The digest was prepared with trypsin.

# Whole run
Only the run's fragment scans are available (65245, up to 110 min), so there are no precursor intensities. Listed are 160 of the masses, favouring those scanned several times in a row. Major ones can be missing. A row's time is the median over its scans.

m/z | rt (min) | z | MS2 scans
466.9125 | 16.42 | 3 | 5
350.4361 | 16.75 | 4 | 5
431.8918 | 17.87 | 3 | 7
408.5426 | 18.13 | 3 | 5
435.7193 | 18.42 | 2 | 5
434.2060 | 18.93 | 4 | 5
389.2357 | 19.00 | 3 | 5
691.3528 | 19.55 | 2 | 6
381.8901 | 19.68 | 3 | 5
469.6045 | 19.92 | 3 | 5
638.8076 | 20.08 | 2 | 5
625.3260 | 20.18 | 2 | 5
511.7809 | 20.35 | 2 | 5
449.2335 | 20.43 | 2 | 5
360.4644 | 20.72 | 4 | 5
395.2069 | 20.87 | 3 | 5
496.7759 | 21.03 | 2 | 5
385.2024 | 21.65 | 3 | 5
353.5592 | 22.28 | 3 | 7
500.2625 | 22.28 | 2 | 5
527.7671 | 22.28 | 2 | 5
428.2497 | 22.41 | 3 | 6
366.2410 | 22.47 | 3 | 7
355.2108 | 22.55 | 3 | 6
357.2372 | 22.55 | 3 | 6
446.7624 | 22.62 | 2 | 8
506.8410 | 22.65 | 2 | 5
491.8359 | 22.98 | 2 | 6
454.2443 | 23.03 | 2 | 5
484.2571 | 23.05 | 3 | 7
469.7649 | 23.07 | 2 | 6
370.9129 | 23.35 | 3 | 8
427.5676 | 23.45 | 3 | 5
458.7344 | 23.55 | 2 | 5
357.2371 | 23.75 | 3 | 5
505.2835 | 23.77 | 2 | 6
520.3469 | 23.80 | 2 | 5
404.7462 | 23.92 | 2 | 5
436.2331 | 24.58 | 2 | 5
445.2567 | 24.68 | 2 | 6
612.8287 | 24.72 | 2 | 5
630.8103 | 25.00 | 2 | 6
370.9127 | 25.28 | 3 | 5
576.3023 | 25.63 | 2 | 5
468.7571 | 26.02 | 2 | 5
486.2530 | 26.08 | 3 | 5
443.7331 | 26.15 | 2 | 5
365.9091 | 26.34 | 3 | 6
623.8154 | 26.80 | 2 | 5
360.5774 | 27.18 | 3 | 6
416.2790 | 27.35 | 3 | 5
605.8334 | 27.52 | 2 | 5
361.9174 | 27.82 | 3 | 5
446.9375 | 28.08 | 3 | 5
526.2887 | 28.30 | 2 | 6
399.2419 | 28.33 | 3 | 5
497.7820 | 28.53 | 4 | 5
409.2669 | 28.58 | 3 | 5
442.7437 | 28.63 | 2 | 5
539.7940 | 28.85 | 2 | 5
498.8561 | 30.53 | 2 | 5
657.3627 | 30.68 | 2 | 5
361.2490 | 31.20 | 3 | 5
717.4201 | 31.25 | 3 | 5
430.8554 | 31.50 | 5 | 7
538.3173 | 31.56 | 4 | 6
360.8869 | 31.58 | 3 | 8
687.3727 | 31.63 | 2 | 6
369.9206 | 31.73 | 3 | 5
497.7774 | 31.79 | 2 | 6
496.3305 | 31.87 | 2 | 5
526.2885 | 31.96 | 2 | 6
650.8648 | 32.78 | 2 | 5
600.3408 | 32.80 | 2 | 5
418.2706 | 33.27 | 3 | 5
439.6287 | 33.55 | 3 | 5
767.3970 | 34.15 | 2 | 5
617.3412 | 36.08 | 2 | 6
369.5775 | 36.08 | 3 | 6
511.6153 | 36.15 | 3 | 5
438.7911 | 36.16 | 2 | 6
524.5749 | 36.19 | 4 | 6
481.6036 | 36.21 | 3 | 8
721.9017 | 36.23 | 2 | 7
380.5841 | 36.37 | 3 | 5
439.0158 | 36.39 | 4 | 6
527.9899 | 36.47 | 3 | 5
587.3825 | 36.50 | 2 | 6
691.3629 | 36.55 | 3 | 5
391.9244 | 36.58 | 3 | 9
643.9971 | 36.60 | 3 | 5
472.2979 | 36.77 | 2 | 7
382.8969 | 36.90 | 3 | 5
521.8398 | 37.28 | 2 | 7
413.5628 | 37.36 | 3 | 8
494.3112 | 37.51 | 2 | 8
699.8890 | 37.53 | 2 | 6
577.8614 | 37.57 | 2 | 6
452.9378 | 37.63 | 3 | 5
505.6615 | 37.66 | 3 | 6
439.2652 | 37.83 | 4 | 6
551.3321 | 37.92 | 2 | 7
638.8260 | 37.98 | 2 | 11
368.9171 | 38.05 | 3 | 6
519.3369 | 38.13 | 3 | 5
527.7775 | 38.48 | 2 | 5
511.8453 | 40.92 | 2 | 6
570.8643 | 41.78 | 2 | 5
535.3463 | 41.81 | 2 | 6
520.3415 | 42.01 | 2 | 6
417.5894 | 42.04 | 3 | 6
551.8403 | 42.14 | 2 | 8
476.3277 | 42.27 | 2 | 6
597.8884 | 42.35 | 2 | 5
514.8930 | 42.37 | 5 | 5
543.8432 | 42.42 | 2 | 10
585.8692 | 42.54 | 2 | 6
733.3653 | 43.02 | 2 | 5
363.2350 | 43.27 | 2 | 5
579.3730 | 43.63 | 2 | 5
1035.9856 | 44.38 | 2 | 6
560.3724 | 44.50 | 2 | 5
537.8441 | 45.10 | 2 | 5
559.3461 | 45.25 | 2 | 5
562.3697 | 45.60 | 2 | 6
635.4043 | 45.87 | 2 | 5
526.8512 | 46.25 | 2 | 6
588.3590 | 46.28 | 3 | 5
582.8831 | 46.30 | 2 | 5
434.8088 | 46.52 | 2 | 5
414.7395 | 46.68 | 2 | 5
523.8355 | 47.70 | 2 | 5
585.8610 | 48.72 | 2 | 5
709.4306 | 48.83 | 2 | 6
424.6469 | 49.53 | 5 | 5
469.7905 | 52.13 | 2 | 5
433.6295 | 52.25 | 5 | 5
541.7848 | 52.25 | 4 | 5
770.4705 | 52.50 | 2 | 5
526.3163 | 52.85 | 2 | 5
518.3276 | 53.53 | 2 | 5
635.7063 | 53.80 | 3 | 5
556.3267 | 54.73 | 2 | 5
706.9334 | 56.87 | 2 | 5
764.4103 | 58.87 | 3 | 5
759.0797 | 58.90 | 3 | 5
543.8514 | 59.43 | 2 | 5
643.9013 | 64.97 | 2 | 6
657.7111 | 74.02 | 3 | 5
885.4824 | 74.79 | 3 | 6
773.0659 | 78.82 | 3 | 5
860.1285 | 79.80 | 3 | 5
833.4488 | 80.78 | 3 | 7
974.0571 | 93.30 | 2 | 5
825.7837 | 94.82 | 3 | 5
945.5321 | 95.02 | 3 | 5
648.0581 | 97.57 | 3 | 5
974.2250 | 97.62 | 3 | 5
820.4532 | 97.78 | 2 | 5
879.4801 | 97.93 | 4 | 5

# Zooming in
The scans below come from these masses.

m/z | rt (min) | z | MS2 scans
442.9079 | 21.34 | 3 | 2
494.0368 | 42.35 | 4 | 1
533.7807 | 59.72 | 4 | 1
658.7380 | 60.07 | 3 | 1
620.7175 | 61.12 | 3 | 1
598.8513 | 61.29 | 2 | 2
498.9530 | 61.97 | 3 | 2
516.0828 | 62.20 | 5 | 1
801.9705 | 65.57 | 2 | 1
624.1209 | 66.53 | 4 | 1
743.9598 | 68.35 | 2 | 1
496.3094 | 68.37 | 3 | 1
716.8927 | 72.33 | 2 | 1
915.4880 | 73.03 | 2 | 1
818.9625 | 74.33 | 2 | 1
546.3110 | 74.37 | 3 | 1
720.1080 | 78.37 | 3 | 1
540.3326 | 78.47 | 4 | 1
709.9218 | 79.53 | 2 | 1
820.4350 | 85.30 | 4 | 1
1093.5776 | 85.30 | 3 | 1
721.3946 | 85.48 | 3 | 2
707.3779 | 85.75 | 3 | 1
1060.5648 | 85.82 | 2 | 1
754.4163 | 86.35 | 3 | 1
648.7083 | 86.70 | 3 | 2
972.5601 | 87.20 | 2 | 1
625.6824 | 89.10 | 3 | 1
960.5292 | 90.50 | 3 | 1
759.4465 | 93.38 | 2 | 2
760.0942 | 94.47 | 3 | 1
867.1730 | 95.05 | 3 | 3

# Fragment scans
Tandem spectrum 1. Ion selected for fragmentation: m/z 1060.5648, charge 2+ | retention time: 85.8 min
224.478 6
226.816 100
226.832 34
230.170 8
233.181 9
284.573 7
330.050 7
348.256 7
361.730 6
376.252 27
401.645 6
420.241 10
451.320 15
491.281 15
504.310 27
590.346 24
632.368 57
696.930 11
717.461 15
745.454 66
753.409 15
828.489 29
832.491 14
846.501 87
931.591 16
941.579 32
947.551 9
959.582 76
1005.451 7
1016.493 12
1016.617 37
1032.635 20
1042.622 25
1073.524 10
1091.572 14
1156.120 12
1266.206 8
Annotation: 451.320: y1 | 832.491: y4 | 1091.572: y7 | 420.241: b1 | 491.281: b2 | 590.346: b3 | 753.409: b4
Candidate: [+304.2071]-DAVYYLGSDFSFK[+304.2071] 90%

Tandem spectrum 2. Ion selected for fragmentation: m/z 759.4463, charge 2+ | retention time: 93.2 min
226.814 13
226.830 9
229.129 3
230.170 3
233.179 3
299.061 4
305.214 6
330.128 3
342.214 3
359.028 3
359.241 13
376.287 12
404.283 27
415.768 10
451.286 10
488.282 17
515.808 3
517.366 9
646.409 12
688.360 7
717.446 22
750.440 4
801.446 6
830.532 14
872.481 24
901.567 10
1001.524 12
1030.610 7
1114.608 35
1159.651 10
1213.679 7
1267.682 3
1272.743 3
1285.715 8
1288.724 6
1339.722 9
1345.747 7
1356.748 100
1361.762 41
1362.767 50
Annotation: 359.241: y3 | 488.282: y4 | 688.360: y6 | 801.446: y7 | 872.481: y8 | 1001.524: y9 | 1114.608: y10 | 404.283: b1 | 517.366: b2 | 646.409: b3 | 717.446: b4 | 830.532: b5 | 901.567: b6 | 1030.610: b7 | 1159.651: b8 | 1272.743: b9 | 229.129: y2-NH3 | 342.214: y3-NH3 | 376.287: a1 | 750.440: precursor-H2O 2+ | 330.128: int. AEE | 305.214: whole tag
Candidate: [+304.2071]-VLEALAEELAR 99%

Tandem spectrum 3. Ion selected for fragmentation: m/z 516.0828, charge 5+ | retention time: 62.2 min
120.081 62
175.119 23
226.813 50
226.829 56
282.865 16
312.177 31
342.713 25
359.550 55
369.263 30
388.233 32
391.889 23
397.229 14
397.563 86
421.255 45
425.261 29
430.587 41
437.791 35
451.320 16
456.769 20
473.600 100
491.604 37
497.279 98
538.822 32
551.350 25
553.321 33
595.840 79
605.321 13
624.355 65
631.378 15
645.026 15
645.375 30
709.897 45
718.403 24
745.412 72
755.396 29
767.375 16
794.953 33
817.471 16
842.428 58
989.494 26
Annotation: 175.119: y1 | 312.177: y2 | 425.261: y3 | 553.321: y4 | 624.355: y5 | 755.396: y6 | 842.428: y7 | 989.494: y8 | 369.263: b1 2+ | 437.791: b2 2+ | 120.081: imm(F)
Candidate: [+304.2071]-K[+304.2071]HADN[+0.9840]IEAVFSMAQIHR 90%

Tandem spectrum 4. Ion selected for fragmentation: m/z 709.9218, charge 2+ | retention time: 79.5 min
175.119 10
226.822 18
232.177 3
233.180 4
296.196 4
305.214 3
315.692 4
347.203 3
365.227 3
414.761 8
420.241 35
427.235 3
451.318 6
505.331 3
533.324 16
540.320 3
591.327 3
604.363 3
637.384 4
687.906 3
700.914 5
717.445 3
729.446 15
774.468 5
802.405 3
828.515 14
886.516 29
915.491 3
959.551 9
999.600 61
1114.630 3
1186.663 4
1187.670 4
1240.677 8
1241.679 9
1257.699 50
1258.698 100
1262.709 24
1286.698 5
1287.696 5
Annotation: 175.119: y1 | 347.203: y3 | 591.327: y5 | 886.516: y8 | 999.600: y9 | 420.241: b1 | 533.324: b2 | 729.446: b4 | 828.515: b5 | 959.551: b6 | 505.331: a2 | 700.914: precursor-H2O 2+ | 296.196: int. PVV | 427.235: int. PVVM | 540.320: int. PVVML | 305.214: whole tag
Candidate: [+304.2071]-DIPVVMLTAR 99%

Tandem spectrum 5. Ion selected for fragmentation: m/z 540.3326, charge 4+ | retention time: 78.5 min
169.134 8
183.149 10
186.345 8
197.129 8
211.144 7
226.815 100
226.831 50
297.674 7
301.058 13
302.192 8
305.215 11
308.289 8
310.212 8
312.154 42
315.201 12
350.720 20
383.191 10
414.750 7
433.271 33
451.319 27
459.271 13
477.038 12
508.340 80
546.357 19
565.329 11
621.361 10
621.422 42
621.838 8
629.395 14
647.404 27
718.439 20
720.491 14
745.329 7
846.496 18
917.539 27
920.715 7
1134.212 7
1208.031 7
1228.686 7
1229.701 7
Annotation: 451.319: y1 | 508.340: y2 | 621.422: y3 | 720.491: y4 | 433.271: b1 | 546.357: b2 | 647.404: b3 | 718.439: b4 | 846.496: b5 | 917.539: b6 | 1228.686: b9 | 629.395: b3-H2O | 169.134: int. PV-CO | 183.149: int. PI-CO | 197.129: int. PV | 211.144: int. PI | 310.212: int. PIV | 312.154: int. PVD | 383.191: int. APVD | 621.361: int. PVDPIV | 305.215: whole tag
Candidate: [+304.2071]-QLTAQAPVDPIVLGK[+304.2071] 99%

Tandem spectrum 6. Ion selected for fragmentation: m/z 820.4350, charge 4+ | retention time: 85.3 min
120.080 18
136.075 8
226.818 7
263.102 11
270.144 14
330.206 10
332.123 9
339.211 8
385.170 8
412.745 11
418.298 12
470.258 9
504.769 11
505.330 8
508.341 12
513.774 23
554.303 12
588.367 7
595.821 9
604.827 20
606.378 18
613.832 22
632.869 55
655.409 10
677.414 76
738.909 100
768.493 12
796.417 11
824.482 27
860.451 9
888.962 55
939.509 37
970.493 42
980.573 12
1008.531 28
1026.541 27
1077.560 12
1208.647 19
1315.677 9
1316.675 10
Annotation: 508.341: y2 | 655.409: y3 | 768.493: y4 | 980.573: y6 | 632.869: y8 2+ | 738.909: y10 2+ | 796.417: y11 2+ | 860.451: y12 2+ | 888.962: y13 2+ | 970.493: y14 2+ | 1077.560: y16 2+ | 418.298: b1 | 505.330: b2 | 606.378: b3 | 677.414: b4 | 824.482: b5 | 939.509: b6 | 1026.541: b7 | 588.367: b3-H2O | 1008.531: b7-H2O | 1208.647: b9-H2O | 263.102: int. FD | 120.080: imm(F) | 136.075: imm(Y)
Candidate: [+304.2071]-LSTAFDSVTLYGQDPDQRPDIFGK[+304.2071] 99%

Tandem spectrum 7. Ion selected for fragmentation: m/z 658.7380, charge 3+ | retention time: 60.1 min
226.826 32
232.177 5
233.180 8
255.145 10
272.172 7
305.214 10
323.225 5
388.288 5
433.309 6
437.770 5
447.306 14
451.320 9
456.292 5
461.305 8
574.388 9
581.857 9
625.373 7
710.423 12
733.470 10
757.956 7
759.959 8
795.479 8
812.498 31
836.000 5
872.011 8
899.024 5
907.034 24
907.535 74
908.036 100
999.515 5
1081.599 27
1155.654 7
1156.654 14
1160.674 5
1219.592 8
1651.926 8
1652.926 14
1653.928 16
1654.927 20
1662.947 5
Annotation: 272.172: y2 | 456.292: y4 | 812.498: y8 | 1081.599: y11 | 461.305: b2 | 447.306: b3 2+ | 581.857: b6 2+ | 625.373: b7 2+ | 710.423: b9 2+ | 759.959: b10 2+ | 795.479: b11 2+ | 255.145: y2-NH3 | 433.309: a2 | 305.214: whole tag
Candidate: [+304.2071]-GVK[+304.2071]PGDSVAVALPR 99%

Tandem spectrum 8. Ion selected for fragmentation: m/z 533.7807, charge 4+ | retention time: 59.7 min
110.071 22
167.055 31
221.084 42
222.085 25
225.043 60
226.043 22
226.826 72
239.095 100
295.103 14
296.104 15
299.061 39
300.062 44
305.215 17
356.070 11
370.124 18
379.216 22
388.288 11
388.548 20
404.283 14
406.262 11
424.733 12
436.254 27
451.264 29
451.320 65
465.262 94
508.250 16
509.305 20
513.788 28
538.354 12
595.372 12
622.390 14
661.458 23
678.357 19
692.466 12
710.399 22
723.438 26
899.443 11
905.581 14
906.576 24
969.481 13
Annotation: 508.250: y4 | 678.357: y6 | 969.481: y9 | 465.262: b5 2+ | 513.788: b6 2+ | 388.548: b7 3+ | 110.071: imm(H) | 305.215: whole tag
Candidate: [+304.2071]-RYGTFPHAGYGLGFER 90%

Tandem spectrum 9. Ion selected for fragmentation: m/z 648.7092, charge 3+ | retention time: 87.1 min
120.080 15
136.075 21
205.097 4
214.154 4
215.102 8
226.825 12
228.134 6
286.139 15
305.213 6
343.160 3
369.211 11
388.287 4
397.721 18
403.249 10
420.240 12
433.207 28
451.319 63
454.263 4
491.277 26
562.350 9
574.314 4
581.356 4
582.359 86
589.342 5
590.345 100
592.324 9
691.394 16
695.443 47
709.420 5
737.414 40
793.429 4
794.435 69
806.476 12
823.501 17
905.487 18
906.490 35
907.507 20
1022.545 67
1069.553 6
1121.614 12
Annotation: 451.319: y1 | 582.359: y2 | 695.443: y3 | 823.501: y4 | 420.240: b1 | 491.277: b2 | 590.345: b3 | 737.414: b4 | 794.435: b5 | 1022.545: b7 | 1121.614: b8 | 806.476: y4-NH3 | 562.350: a3 | 709.420: a4 | 205.097: int. FG | 215.102: int. DV | 228.134: int. VQ | 286.139: int. GLD | 343.160: int. DVQ | 433.207: int. FGLD | 120.080: imm(F) | 305.213: whole tag
Candidate: [+304.2071]-DAVFGLDVQLMK[+304.2071] 99%

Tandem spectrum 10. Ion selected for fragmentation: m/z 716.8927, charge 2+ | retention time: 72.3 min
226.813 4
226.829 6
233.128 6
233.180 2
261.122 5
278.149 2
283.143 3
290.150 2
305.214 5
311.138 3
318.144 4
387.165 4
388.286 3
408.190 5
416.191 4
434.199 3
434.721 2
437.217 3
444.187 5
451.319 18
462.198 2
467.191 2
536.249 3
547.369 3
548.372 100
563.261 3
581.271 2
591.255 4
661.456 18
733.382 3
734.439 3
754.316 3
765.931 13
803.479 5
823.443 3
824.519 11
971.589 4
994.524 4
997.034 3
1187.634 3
Annotation: 451.319: y1 | 548.372: y2 | 661.456: y3 | 824.519: y4 | 971.589: y5 | 462.198: b5 | 444.187: b5-H2O | 591.255: b6-H2O | 754.316: b7-H2O | 233.128: int. PY-CO | 261.122: int. PY | 283.143: int. YF-CO | 311.138: int. YF | 318.144: int. GPY | 408.190: int. PYF | 305.214: whole tag
Candidate: GSGPYFYLPK[+304.2071] 99%

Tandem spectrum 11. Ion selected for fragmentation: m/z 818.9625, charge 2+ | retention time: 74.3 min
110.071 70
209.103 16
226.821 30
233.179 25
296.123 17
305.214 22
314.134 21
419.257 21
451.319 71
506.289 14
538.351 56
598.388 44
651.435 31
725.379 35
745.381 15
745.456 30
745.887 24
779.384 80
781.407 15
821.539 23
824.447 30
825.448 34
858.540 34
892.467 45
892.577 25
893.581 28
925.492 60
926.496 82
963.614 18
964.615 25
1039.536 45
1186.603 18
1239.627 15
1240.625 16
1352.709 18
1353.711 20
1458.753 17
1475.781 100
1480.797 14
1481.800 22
Annotation: 451.319: y1 | 598.388: y2 | 745.456: y3 | 858.540: y4 | 419.257: b1 | 506.289: b2 | 779.384: b5 | 892.467: b6 | 1039.536: b7 | 1186.603: b8 | 305.214: whole tag
Candidate: [+304.2071]-NSSADLFFK[+304.2071] 99%
Probably co-isolated: [+304.2071]-FSGEVTPESLHAAGLISK[+304.2071], charge 3, m/z 817.80; its peaks: 538.351: y2 | 651.435: y3 | 725.379: b4 | 821.539: y5 | 824.447: b5 | 892.577: y6 | 925.492: b6 | 963.614: y7

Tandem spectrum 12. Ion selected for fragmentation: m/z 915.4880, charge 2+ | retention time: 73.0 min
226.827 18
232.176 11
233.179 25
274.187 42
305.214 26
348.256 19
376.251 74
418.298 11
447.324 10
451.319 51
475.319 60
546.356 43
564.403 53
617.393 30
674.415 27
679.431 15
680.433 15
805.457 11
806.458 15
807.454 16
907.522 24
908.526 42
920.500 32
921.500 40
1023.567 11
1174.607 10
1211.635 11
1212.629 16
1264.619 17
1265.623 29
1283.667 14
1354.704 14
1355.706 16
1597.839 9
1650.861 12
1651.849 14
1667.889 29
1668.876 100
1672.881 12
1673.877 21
Annotation: 274.187: y2 | 418.298: b1 | 1174.607: b8 | 305.214: whole tag
Candidate: [+304.2071]-LSSFNSAYPGIDVR 60%

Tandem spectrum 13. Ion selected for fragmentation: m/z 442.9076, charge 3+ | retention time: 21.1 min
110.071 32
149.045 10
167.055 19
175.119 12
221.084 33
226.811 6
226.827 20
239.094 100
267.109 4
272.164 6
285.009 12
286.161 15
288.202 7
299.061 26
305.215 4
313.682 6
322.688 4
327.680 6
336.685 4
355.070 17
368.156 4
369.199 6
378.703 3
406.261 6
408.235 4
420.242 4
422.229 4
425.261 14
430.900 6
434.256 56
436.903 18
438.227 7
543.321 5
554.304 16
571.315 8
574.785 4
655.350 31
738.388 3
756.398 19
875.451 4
Annotation: 175.119: y1 | 288.202: y2 | 425.261: y3 | 554.304: y4 | 655.350: y5 | 756.398: y6 | 378.703: y6 2+ | 434.256: b1 | 571.315: b2 | 286.161: b2 2+ | 336.685: b3 2+ | 408.235: y3-NH3 | 738.388: y6-H2O | 875.451: y7-H2O | 438.227: y7-H2O 2+ | 327.680: b3-H2O 2+ | 406.261: a1 | 543.321: a2 | 436.903: precursor-H2O 3+ | 267.109: int. EH | 368.156: int. TEH | 110.071: imm(H) | 305.215: whole tag
Candidate: [+304.2071]-EHTTEHLR 99%

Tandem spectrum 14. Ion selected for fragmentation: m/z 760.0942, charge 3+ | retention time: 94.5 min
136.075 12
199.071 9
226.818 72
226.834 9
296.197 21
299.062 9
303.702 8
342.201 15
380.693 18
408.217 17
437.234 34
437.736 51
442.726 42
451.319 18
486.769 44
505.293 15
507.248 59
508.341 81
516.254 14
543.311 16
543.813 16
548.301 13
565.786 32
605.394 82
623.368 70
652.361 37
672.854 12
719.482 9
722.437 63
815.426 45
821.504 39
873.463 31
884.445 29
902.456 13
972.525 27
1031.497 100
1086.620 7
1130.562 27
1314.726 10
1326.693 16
Annotation: 451.319: y1 | 508.341: y2 | 623.368: y3 | 722.437: y4 | 821.504: y5 | 505.293: b2 | 652.361: b3 | 815.426: b4 | 902.456: b5 | 1031.497: b6 | 1130.562: b7 | 884.445: b5-H2O | 1326.693: b9-H2O | 342.201: int. EVL | 136.075: imm(Y)
Candidate: [+304.2071]-AEFYSEVLTIVVDGK[+304.2071] 90%

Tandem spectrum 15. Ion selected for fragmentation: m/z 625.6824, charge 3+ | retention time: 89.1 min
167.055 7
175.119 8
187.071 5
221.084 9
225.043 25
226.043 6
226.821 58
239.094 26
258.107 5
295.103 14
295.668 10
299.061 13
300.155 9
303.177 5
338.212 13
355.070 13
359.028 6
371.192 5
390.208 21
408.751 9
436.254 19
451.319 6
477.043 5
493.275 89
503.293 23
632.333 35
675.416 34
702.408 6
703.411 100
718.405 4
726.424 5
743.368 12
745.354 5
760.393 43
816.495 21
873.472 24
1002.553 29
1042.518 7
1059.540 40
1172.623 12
Annotation: 175.119: y1 | 303.177: y2 | 390.208: y3 | 503.293: y4 | 632.333: y5 | 760.393: y6 | 873.472: y7 | 1059.540: y9 | 1172.623: y10 | 436.254: b1 | 493.275: b2 | 703.411: b4 | 816.495: b5 | 1002.553: b7 | 743.368: y6-NH3 | 1042.518: y9-NH3 | 675.416: a4 | 187.071: int. GE | 258.107: int. QE | 300.155: int. LGE | 371.192: int. ELQ
Candidate: [+304.2071]-MGPILGELQELSQR 99%

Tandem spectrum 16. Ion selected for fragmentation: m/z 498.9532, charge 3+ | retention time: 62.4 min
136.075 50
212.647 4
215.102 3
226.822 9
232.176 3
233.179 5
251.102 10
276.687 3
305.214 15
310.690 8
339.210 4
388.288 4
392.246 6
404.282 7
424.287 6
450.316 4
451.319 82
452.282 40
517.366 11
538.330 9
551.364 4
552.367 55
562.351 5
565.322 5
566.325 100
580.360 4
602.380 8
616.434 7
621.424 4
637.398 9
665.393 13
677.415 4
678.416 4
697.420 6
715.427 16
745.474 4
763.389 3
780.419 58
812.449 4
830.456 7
Annotation: 451.319: y1 | 552.367: y2 | 276.687: y2 2+ | 715.427: y3 | 830.456: y4 | 452.282: b1 | 566.325: b2 | 665.393: b3 | 780.419: b4 | 697.420: y3-H2O | 812.449: y4-H2O | 763.389: b4-NH3 | 424.287: a1 | 538.330: a2 | 637.398: a3 | 215.102: int. VD | 136.075: imm(Y) | 305.214: whole tag
Candidate: [+304.2071]-FNVDYTK[+304.2071] 99%

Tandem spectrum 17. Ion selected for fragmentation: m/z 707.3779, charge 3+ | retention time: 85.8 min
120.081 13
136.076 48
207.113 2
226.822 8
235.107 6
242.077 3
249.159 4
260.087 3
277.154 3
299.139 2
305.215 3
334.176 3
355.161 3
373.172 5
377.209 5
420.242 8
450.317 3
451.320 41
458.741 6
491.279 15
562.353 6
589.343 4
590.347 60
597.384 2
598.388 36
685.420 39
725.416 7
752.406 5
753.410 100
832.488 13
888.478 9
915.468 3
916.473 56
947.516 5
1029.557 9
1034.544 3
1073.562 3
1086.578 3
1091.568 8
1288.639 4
The same neutral mass as scan 1, at another charge and at about the same time. The peaks in common include that scan's b1, b2, b3, b4, y1, y4 and y7.
Annotation: 451.320: y1 | 598.388: y2 | 685.420: y3 | 832.488: y4 | 947.516: y5 | 1034.544: y6 | 1091.568: y7 | 420.242: b1 | 491.279: b2 | 590.347: b3 | 753.410: b4 | 916.473: b5 | 1029.557: b6 | 1086.578: b7 | 1288.639: b9 | 1073.562: y7-H2O | 562.353: a3 | 725.416: a4 | 888.478: a5 | 207.113: int. FS-CO | 235.107: int. FS | 242.077: int. GSD-H2O | 249.159: int. YL-CO | 260.087: int. GSD | 277.154: int. YL | 334.176: int. AVY | 373.172: int. LGSD | 120.081: imm(F) | 136.076: imm(Y) | 305.215: whole tag
Candidate: [+304.2071]-DAVYYLGSDFSFK[+304.2071] 99%

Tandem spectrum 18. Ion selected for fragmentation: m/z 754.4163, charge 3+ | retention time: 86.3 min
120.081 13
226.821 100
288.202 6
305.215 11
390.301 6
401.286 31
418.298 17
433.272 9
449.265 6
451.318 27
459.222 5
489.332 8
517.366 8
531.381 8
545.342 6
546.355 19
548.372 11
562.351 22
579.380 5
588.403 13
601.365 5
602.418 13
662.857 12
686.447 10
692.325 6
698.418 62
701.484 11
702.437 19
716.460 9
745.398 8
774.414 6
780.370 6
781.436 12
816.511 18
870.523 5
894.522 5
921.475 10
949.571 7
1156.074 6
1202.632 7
Annotation: 451.318: y1 | 579.380: y2 | 781.436: y4 | 894.522: y5 | 418.298: b1 | 531.381: b2 | 602.418: b3 | 701.484: b4 | 816.511: b5 | 562.351: y2-NH3 | 1202.632: b9-H2O | 390.301: a1 | 120.081: imm(F) | 305.215: whole tag
Candidate: [+304.2071]-LIAVDMDGTFLSDQK[+304.2071] 99%

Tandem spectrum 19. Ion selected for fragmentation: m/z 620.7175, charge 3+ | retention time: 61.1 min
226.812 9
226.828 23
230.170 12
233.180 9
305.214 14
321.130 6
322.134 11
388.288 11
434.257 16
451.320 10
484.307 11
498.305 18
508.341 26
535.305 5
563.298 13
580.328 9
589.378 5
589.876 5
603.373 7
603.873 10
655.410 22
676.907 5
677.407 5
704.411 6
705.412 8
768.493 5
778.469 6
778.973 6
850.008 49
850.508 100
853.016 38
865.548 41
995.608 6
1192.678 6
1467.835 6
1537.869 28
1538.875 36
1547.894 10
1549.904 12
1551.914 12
Annotation: 451.320: y1 | 508.341: y2 | 655.410: y3 | 768.493: y4 | 865.548: y5 | 434.257: b1 | 563.298: b2 | 995.608: b3 | 498.305: b3 2+ | 603.373: b5 2+ | 676.907: b6 2+ | 705.412: b7 2+ | 535.305: a2 | 305.214: whole tag | 677.407: b6 2+ 13C
Candidate: [+304.2071]-EEK[+304.2071]PLFGK[+304.2071] 99%

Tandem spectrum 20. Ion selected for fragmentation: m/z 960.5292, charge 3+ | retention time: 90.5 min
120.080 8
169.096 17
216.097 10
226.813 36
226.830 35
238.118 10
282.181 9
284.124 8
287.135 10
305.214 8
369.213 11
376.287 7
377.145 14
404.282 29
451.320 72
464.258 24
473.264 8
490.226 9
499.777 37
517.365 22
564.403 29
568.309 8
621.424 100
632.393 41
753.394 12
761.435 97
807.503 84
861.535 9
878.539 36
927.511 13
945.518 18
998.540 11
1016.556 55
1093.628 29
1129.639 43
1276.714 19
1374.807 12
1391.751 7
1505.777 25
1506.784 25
Annotation: 451.320: y1 | 564.403: y2 | 621.424: y3 | 807.503: y4 | 878.539: y5 | 1093.628: y7 | 1374.807: y10 | 404.282: b1 | 517.365: b2 | 632.393: b3 | 761.435: b4 | 945.518: b6 | 1016.556: b7 | 1129.639: b8 | 1276.714: b9 | 1505.777: b11 | 927.511: b6-H2O | 998.540: b7-H2O | 376.287: a1 | 169.096: int. PA | 216.097: int. SQ | 282.181: int. PAI | 284.124: int. DPA | 287.135: int. SQA | 369.213: int. PSAL | 377.145: int. FND | 490.226: int. LFND | 568.309: int. PAISQA | 120.080: imm(F) | 305.214: whole tag | 1506.784: b11 13C
Candidate: [+304.2071]-VIDEPSALFNDPAISQAWGLK[+304.2071] 99%

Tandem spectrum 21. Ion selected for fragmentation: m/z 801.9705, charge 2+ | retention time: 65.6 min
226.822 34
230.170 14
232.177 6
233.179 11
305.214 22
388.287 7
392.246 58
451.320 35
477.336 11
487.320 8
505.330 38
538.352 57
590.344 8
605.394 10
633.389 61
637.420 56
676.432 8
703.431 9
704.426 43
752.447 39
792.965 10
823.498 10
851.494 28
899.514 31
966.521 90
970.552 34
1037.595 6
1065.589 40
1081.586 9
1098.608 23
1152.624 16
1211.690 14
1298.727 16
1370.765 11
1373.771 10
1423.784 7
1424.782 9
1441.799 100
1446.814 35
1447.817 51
Annotation: 451.320: y1 | 538.352: y2 | 637.420: y3 | 752.447: y4 | 899.514: y5 | 970.552: y6 | 1098.608: y7 | 1211.690: y8 | 392.246: b1 | 505.330: b2 | 633.389: b3 | 704.426: b4 | 851.494: b5 | 966.521: b6 | 1065.589: b7 | 1152.624: b8 | 1081.586: y7-NH3 | 487.320: b2-H2O | 477.336: a2 | 605.394: a3 | 676.432: a4 | 823.498: a5 | 1037.595: a7 | 792.965: precursor-H2O 2+ | 305.214: whole tag
Candidate: [+304.2071]-SIQAFDVSK[+304.2071] 99%

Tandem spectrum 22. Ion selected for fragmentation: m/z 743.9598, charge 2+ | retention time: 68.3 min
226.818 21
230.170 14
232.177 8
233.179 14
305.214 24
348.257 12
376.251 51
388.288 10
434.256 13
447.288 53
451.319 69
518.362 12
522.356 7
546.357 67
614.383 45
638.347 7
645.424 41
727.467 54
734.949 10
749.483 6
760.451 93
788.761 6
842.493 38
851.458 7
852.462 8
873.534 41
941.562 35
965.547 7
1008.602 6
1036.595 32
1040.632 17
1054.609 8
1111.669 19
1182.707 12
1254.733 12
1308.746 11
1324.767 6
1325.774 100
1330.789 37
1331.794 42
Annotation: 451.319: y1 | 614.383: y2 | 727.467: y3 | 842.493: y4 | 941.562: y5 | 1040.632: y6 | 1111.669: y7 | 376.251: b1 | 447.288: b2 | 546.357: b3 | 645.424: b4 | 760.451: b5 | 873.534: b6 | 1036.595: b7 | 348.257: a1 | 518.362: a3 | 1008.602: a7 | 734.949: precursor-H2O 2+ | 305.214: whole tag
Candidate: [+304.2071]-AAVVDLYK[+304.2071] 99%

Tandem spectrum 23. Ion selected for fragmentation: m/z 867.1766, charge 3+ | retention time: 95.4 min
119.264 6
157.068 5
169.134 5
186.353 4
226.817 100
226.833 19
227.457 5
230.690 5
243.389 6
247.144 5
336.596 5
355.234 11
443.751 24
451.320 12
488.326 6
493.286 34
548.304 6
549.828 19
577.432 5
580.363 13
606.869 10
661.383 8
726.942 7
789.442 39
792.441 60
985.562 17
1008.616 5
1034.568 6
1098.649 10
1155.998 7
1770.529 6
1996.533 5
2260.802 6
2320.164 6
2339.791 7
Annotation: 451.320: y1 | 580.363: y2 | 792.441: y4 | 1034.568: y6 | 661.383: b4 | 789.442: b5 | 985.562: b7 | 1098.649: b8 | 355.234: int. ILQ
Candidate: [+304.2071]-LGADQPVILQLLEIPDEK[+304.2071] 90%

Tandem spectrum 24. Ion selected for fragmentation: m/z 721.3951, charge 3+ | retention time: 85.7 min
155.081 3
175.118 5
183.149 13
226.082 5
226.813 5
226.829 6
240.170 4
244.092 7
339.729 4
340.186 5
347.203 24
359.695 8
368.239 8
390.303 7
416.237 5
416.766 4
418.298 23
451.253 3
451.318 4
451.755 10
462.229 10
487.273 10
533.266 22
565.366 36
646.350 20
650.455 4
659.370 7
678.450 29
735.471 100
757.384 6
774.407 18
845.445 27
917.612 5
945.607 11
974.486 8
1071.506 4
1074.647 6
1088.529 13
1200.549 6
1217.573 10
Annotation: 175.118: y1 | 347.203: y3 | 462.229: y4 | 533.266: y5 | 646.350: y6 | 774.407: y7 | 845.445: y8 | 974.486: y9 | 1088.529: y10 | 1217.573: y11 | 418.298: b1 | 565.366: b2 | 678.450: b3 | 735.471: b4 | 945.607: b6 | 1074.647: b7 | 757.384: y7-NH3 | 1071.506: y10-NH3 | 1200.549: y11-NH3 | 390.303: a1 | 650.455: a3 | 917.612: a6 | 155.081: int. GP | 226.082: int. EN-H2O | 244.092: int. EN | 340.186: int. PIE
Candidate: [+304.2071]-IFLGPIENEAQLADATR 95%

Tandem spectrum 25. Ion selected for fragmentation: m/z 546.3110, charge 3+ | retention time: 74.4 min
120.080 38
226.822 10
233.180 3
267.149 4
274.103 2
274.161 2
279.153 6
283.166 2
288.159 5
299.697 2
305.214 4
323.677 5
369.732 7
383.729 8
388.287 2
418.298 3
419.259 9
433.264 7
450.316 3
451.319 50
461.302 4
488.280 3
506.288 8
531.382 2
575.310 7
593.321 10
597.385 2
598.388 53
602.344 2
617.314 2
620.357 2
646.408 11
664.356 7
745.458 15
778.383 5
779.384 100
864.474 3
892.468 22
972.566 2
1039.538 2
The same neutral mass as scan 11, in a different charge state and at about the same time. Recurring here: that scan's b1, b2, b5, b6, b7, y1, y2 and y3.
Annotation: 451.319: y1 | 598.388: y2 | 299.697: y2 2+ | 745.458: y3 | 419.259: b1 | 506.288: b2 | 593.321: b3 | 664.356: b4 | 779.384: b5 | 892.468: b6 | 1039.538: b7 | 488.280: b2-H2O | 575.310: b3-H2O | 864.474: a6 | 274.103: int. SAD | 120.080: imm(F) | 305.214: whole tag
Candidate: [+304.2071]-NSSADLFFK[+304.2071] 99%

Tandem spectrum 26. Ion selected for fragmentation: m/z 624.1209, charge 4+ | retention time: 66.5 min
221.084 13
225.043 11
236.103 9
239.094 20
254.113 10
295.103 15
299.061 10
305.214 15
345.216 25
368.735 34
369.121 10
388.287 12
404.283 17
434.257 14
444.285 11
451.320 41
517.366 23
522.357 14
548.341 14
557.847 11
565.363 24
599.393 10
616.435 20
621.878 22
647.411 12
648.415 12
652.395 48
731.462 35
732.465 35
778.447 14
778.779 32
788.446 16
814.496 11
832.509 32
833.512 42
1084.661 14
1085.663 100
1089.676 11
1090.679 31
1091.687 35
Annotation: 451.320: y1 | 368.735: y3 2+ | 345.216: b3 2+ | 444.285: b5 2+ | 557.847: b7 2+ | 621.878: b8 2+ | 305.214: whole tag
Candidate: [+304.2071]-RIDVVINQVTISDERK[+304.2071] 90%

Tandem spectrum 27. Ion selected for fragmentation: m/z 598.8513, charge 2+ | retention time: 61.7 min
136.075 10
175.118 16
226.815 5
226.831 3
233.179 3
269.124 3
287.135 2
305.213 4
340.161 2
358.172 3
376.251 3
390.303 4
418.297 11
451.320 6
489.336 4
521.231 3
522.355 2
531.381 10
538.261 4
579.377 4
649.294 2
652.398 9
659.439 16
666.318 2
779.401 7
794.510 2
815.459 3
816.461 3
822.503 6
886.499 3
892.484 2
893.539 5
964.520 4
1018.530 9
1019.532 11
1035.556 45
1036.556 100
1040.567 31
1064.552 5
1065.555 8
Annotation: 175.118: y1 | 538.261: y4 | 666.318: y5 | 779.401: y6 | 418.297: b1 | 531.381: b2 | 659.439: b3 | 822.503: b4 | 893.539: b5 | 287.135: y2-NH3 | 358.172: y3-NH3 | 521.231: y4-NH3 | 649.294: y5-NH3 | 390.303: a1 | 794.510: a4 | 136.075: imm(Y) | 305.213: whole tag
Candidate: [+304.2071]-LLQYAER 99%

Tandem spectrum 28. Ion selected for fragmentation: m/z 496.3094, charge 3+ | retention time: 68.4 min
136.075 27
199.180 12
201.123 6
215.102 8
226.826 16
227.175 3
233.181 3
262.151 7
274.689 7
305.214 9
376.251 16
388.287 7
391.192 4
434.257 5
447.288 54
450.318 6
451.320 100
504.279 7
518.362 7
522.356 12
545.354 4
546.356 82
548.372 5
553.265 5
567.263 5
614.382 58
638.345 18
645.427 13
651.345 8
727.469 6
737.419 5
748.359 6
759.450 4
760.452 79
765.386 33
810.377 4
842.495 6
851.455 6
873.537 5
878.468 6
Same neutral mass as scan 22, in a different charge state and at about the same time. Recurring here: that scan's b3, b4, b5, b6, y1, y2, y3 and y4.
Annotation: 451.320: y1 | 614.382: y2 | 727.469: y3 | 842.495: y4 | 376.251: b1 | 447.288: b2 | 546.356: b3 | 645.427: b4 | 760.452: b5 | 873.537: b6 | 518.362: a3 | 215.102: int. VD | 136.075: imm(Y) | 305.214: whole tag
Candidate: [+304.2071]-AAVVDLYK[+304.2071] 99%

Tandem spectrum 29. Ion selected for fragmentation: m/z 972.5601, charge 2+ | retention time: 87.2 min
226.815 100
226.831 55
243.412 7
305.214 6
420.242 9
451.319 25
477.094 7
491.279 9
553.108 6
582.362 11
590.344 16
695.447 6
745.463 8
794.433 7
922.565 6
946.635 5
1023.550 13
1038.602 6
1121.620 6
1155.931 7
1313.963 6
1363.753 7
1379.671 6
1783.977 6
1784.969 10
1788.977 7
The same neutral mass as scan 9, in a different charge state and at about the same time. The peaks in common include that scan's b1, b2, b3, b5, b8, y1, y2 and y3.
Annotation: 451.319: y1 | 582.362: y2 | 695.447: y3 | 922.565: y5 | 420.242: b1 | 491.279: b2 | 590.344: b3 | 794.433: b5 | 1121.620: b8 | 305.214: whole tag
Candidate: [+304.2071]-DAVFGLDVQLMK[+304.2071] 99%

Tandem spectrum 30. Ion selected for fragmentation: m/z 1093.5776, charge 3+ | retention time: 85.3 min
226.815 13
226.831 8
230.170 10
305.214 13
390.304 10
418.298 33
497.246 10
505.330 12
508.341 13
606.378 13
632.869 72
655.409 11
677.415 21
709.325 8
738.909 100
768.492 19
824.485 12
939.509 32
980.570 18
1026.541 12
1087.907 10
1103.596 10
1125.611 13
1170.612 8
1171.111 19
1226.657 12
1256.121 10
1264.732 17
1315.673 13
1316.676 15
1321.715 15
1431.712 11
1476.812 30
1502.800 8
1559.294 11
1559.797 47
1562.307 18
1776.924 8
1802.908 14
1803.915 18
The same neutral mass as scan 6, in a different charge state and at about the same time. The peaks in common include that scan's b6, b7, y2, y3, y4, y6, y8 2+ and y10 2+.
Annotation: 508.341: y2 | 655.409: y3 | 768.492: y4 | 980.570: y6 | 1264.732: y8 | 632.869: y8 2+ | 1476.812: y10 | 738.909: y10 2+ | 1776.924: y13 | 1170.612: y18 2+ | 418.298: b1 | 505.330: b2 | 606.378: b3 | 677.415: b4 | 824.485: b5 | 939.509: b6 | 1026.541: b7 | 1125.611: b8 | 1226.657: b9 | 1502.800: b11 | 1802.908: b14 | 1256.121: b20 2+ | 390.304: a1 | 1087.907: precursor-NH3 3+ | 497.246: int. PDQR | 709.325: int. PDQRPD | 305.214: whole tag | 1171.111: y18 2+ 13C | 1803.915: b14 13C
Candidate: [+304.2071]-LSTAFDSVTLYGQDPDQRPDIFGK[+304.2071] 99%

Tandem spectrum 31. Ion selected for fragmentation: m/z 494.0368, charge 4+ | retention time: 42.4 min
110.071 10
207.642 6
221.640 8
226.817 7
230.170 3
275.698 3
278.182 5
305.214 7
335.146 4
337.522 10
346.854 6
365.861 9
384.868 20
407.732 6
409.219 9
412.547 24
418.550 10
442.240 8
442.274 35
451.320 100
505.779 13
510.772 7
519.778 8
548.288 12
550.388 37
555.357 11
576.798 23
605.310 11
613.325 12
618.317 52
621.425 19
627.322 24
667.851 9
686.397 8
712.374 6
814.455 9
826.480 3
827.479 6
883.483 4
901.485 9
Annotation: 451.320: y1 | 550.388: y2 | 275.698: y2 2+ | 621.425: y3 | 442.274: b1 | 221.640: b1 2+ | 555.357: b2 | 278.182: b2 2+ | 686.397: b3 | 814.455: b4 | 407.732: b4 2+ | 901.485: b5 | 519.778: b6 2+ | 346.854: b6 3+ | 548.288: b7 2+ | 365.861: b7 3+ | 576.798: b8 2+ | 384.868: b8 3+ | 627.322: b9 2+ | 418.550: b9 3+ | 712.374: b11 2+ | 883.483: b5-H2O | 442.240: b5-H2O 2+ | 510.772: b6-H2O 2+ | 618.317: b9-H2O 2+ | 667.851: b10-H2O 2+ | 110.071: imm(H) | 305.214: whole tag
Candidate: [+304.2071]-HIMQSHGGTVAVK[+304.2071] 99%

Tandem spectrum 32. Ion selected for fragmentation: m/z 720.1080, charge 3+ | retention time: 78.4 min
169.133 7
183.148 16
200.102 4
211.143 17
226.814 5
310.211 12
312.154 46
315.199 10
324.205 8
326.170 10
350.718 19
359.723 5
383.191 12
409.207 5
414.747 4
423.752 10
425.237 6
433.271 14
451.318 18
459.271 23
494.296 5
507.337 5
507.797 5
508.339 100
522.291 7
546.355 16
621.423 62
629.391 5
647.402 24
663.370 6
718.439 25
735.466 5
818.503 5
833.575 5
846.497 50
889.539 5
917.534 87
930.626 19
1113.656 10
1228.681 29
The same neutral mass as scan 5, at another charge and at about the same time. Shared peaks include that scan's b3, b4, b5, b6, b9, y1, y2 and y3.
Annotation: 451.318: y1 | 508.339: y2 | 621.423: y3 | 833.575: y5 | 930.626: y6 | 433.271: b1 | 546.355: b2 | 647.402: b3 | 718.439: b4 | 846.497: b5 | 917.534: b6 | 1113.656: b8 | 1228.681: b9 | 629.391: b3-H2O | 818.503: a5 | 889.539: a6 | 183.148: int. PI-CO | 200.102: int. AQ | 211.143: int. PI | 310.211: int. PIV | 312.154: int. PVD | 326.170: int. DPI | 383.191: int. APVD | 409.207: int. PVDP | 425.237: int. VDPI | 522.291: int. PVDPI
Candidate: [+304.2071]-QLTAQAPVDPIVLGK[+304.2071] 99%

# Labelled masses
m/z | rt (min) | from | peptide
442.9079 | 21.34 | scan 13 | [+304.2071]-EHTTEHLR
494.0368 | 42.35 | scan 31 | [+304.2071]-HIMQSHGGTVAVK[+304.2071]
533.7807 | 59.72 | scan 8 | [+304.2071]-RYGTFPHAGYGLGFER
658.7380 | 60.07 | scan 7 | [+304.2071]-GVK[+304.2071]PGDSVAVALPR
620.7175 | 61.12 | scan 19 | [+304.2071]-EEK[+304.2071]PLFGK[+304.2071]
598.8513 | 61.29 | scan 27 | [+304.2071]-LLQYAER
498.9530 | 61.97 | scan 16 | [+304.2071]-FNVDYTK[+304.2071]
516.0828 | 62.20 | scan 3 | [+304.2071]-K[+304.2071]HADN[+0.9840]IEAVFSMAQIHR
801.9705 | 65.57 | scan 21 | [+304.2071]-SIQAFDVSK[+304.2071]
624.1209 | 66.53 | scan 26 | [+304.2071]-RIDVVINQVTISDERK[+304.2071]
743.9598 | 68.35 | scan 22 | [+304.2071]-AAVVDLYK[+304.2071]
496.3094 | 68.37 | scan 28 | [+304.2071]-AAVVDLYK[+304.2071]
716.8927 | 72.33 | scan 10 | GSGPYFYLPK[+304.2071]
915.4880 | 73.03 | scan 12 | [+304.2071]-LSSFNSAYPGIDVR (uncertain)
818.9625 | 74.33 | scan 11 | [+304.2071]-NSSADLFFK[+304.2071]
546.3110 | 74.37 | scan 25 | [+304.2071]-NSSADLFFK[+304.2071]
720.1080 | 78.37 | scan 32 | [+304.2071]-QLTAQAPVDPIVLGK[+304.2071]
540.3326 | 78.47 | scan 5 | [+304.2071]-QLTAQAPVDPIVLGK[+304.2071]
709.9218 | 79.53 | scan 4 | [+304.2071]-DIPVVMLTAR
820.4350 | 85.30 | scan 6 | [+304.2071]-LSTAFDSVTLYGQDPDQRPDIFGK[+304.2071]
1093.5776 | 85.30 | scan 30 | [+304.2071]-LSTAFDSVTLYGQDPDQRPDIFGK[+304.2071]
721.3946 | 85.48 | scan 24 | [+304.2071]-IFLGPIENEAQLADATR
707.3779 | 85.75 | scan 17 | [+304.2071]-DAVYYLGSDFSFK[+304.2071]
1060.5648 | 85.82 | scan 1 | [+304.2071]-DAVYYLGSDFSFK[+304.2071]
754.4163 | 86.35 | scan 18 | [+304.2071]-LIAVDMDGTFLSDQK[+304.2071]
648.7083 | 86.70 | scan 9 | [+304.2071]-DAVFGLDVQLMK[+304.2071]
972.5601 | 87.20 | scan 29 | [+304.2071]-DAVFGLDVQLMK[+304.2071]
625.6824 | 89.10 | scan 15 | [+304.2071]-MGPILGELQELSQR
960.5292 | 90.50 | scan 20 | [+304.2071]-VIDEPSALFNDPAISQAWGLK[+304.2071]
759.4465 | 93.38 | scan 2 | [+304.2071]-VLEALAEELAR
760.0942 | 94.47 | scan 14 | [+304.2071]-AEFYSEVLTIVVDGK[+304.2071]
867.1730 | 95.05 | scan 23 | [+304.2071]-LGADQPVILQLLEIPDEK[+304.2071]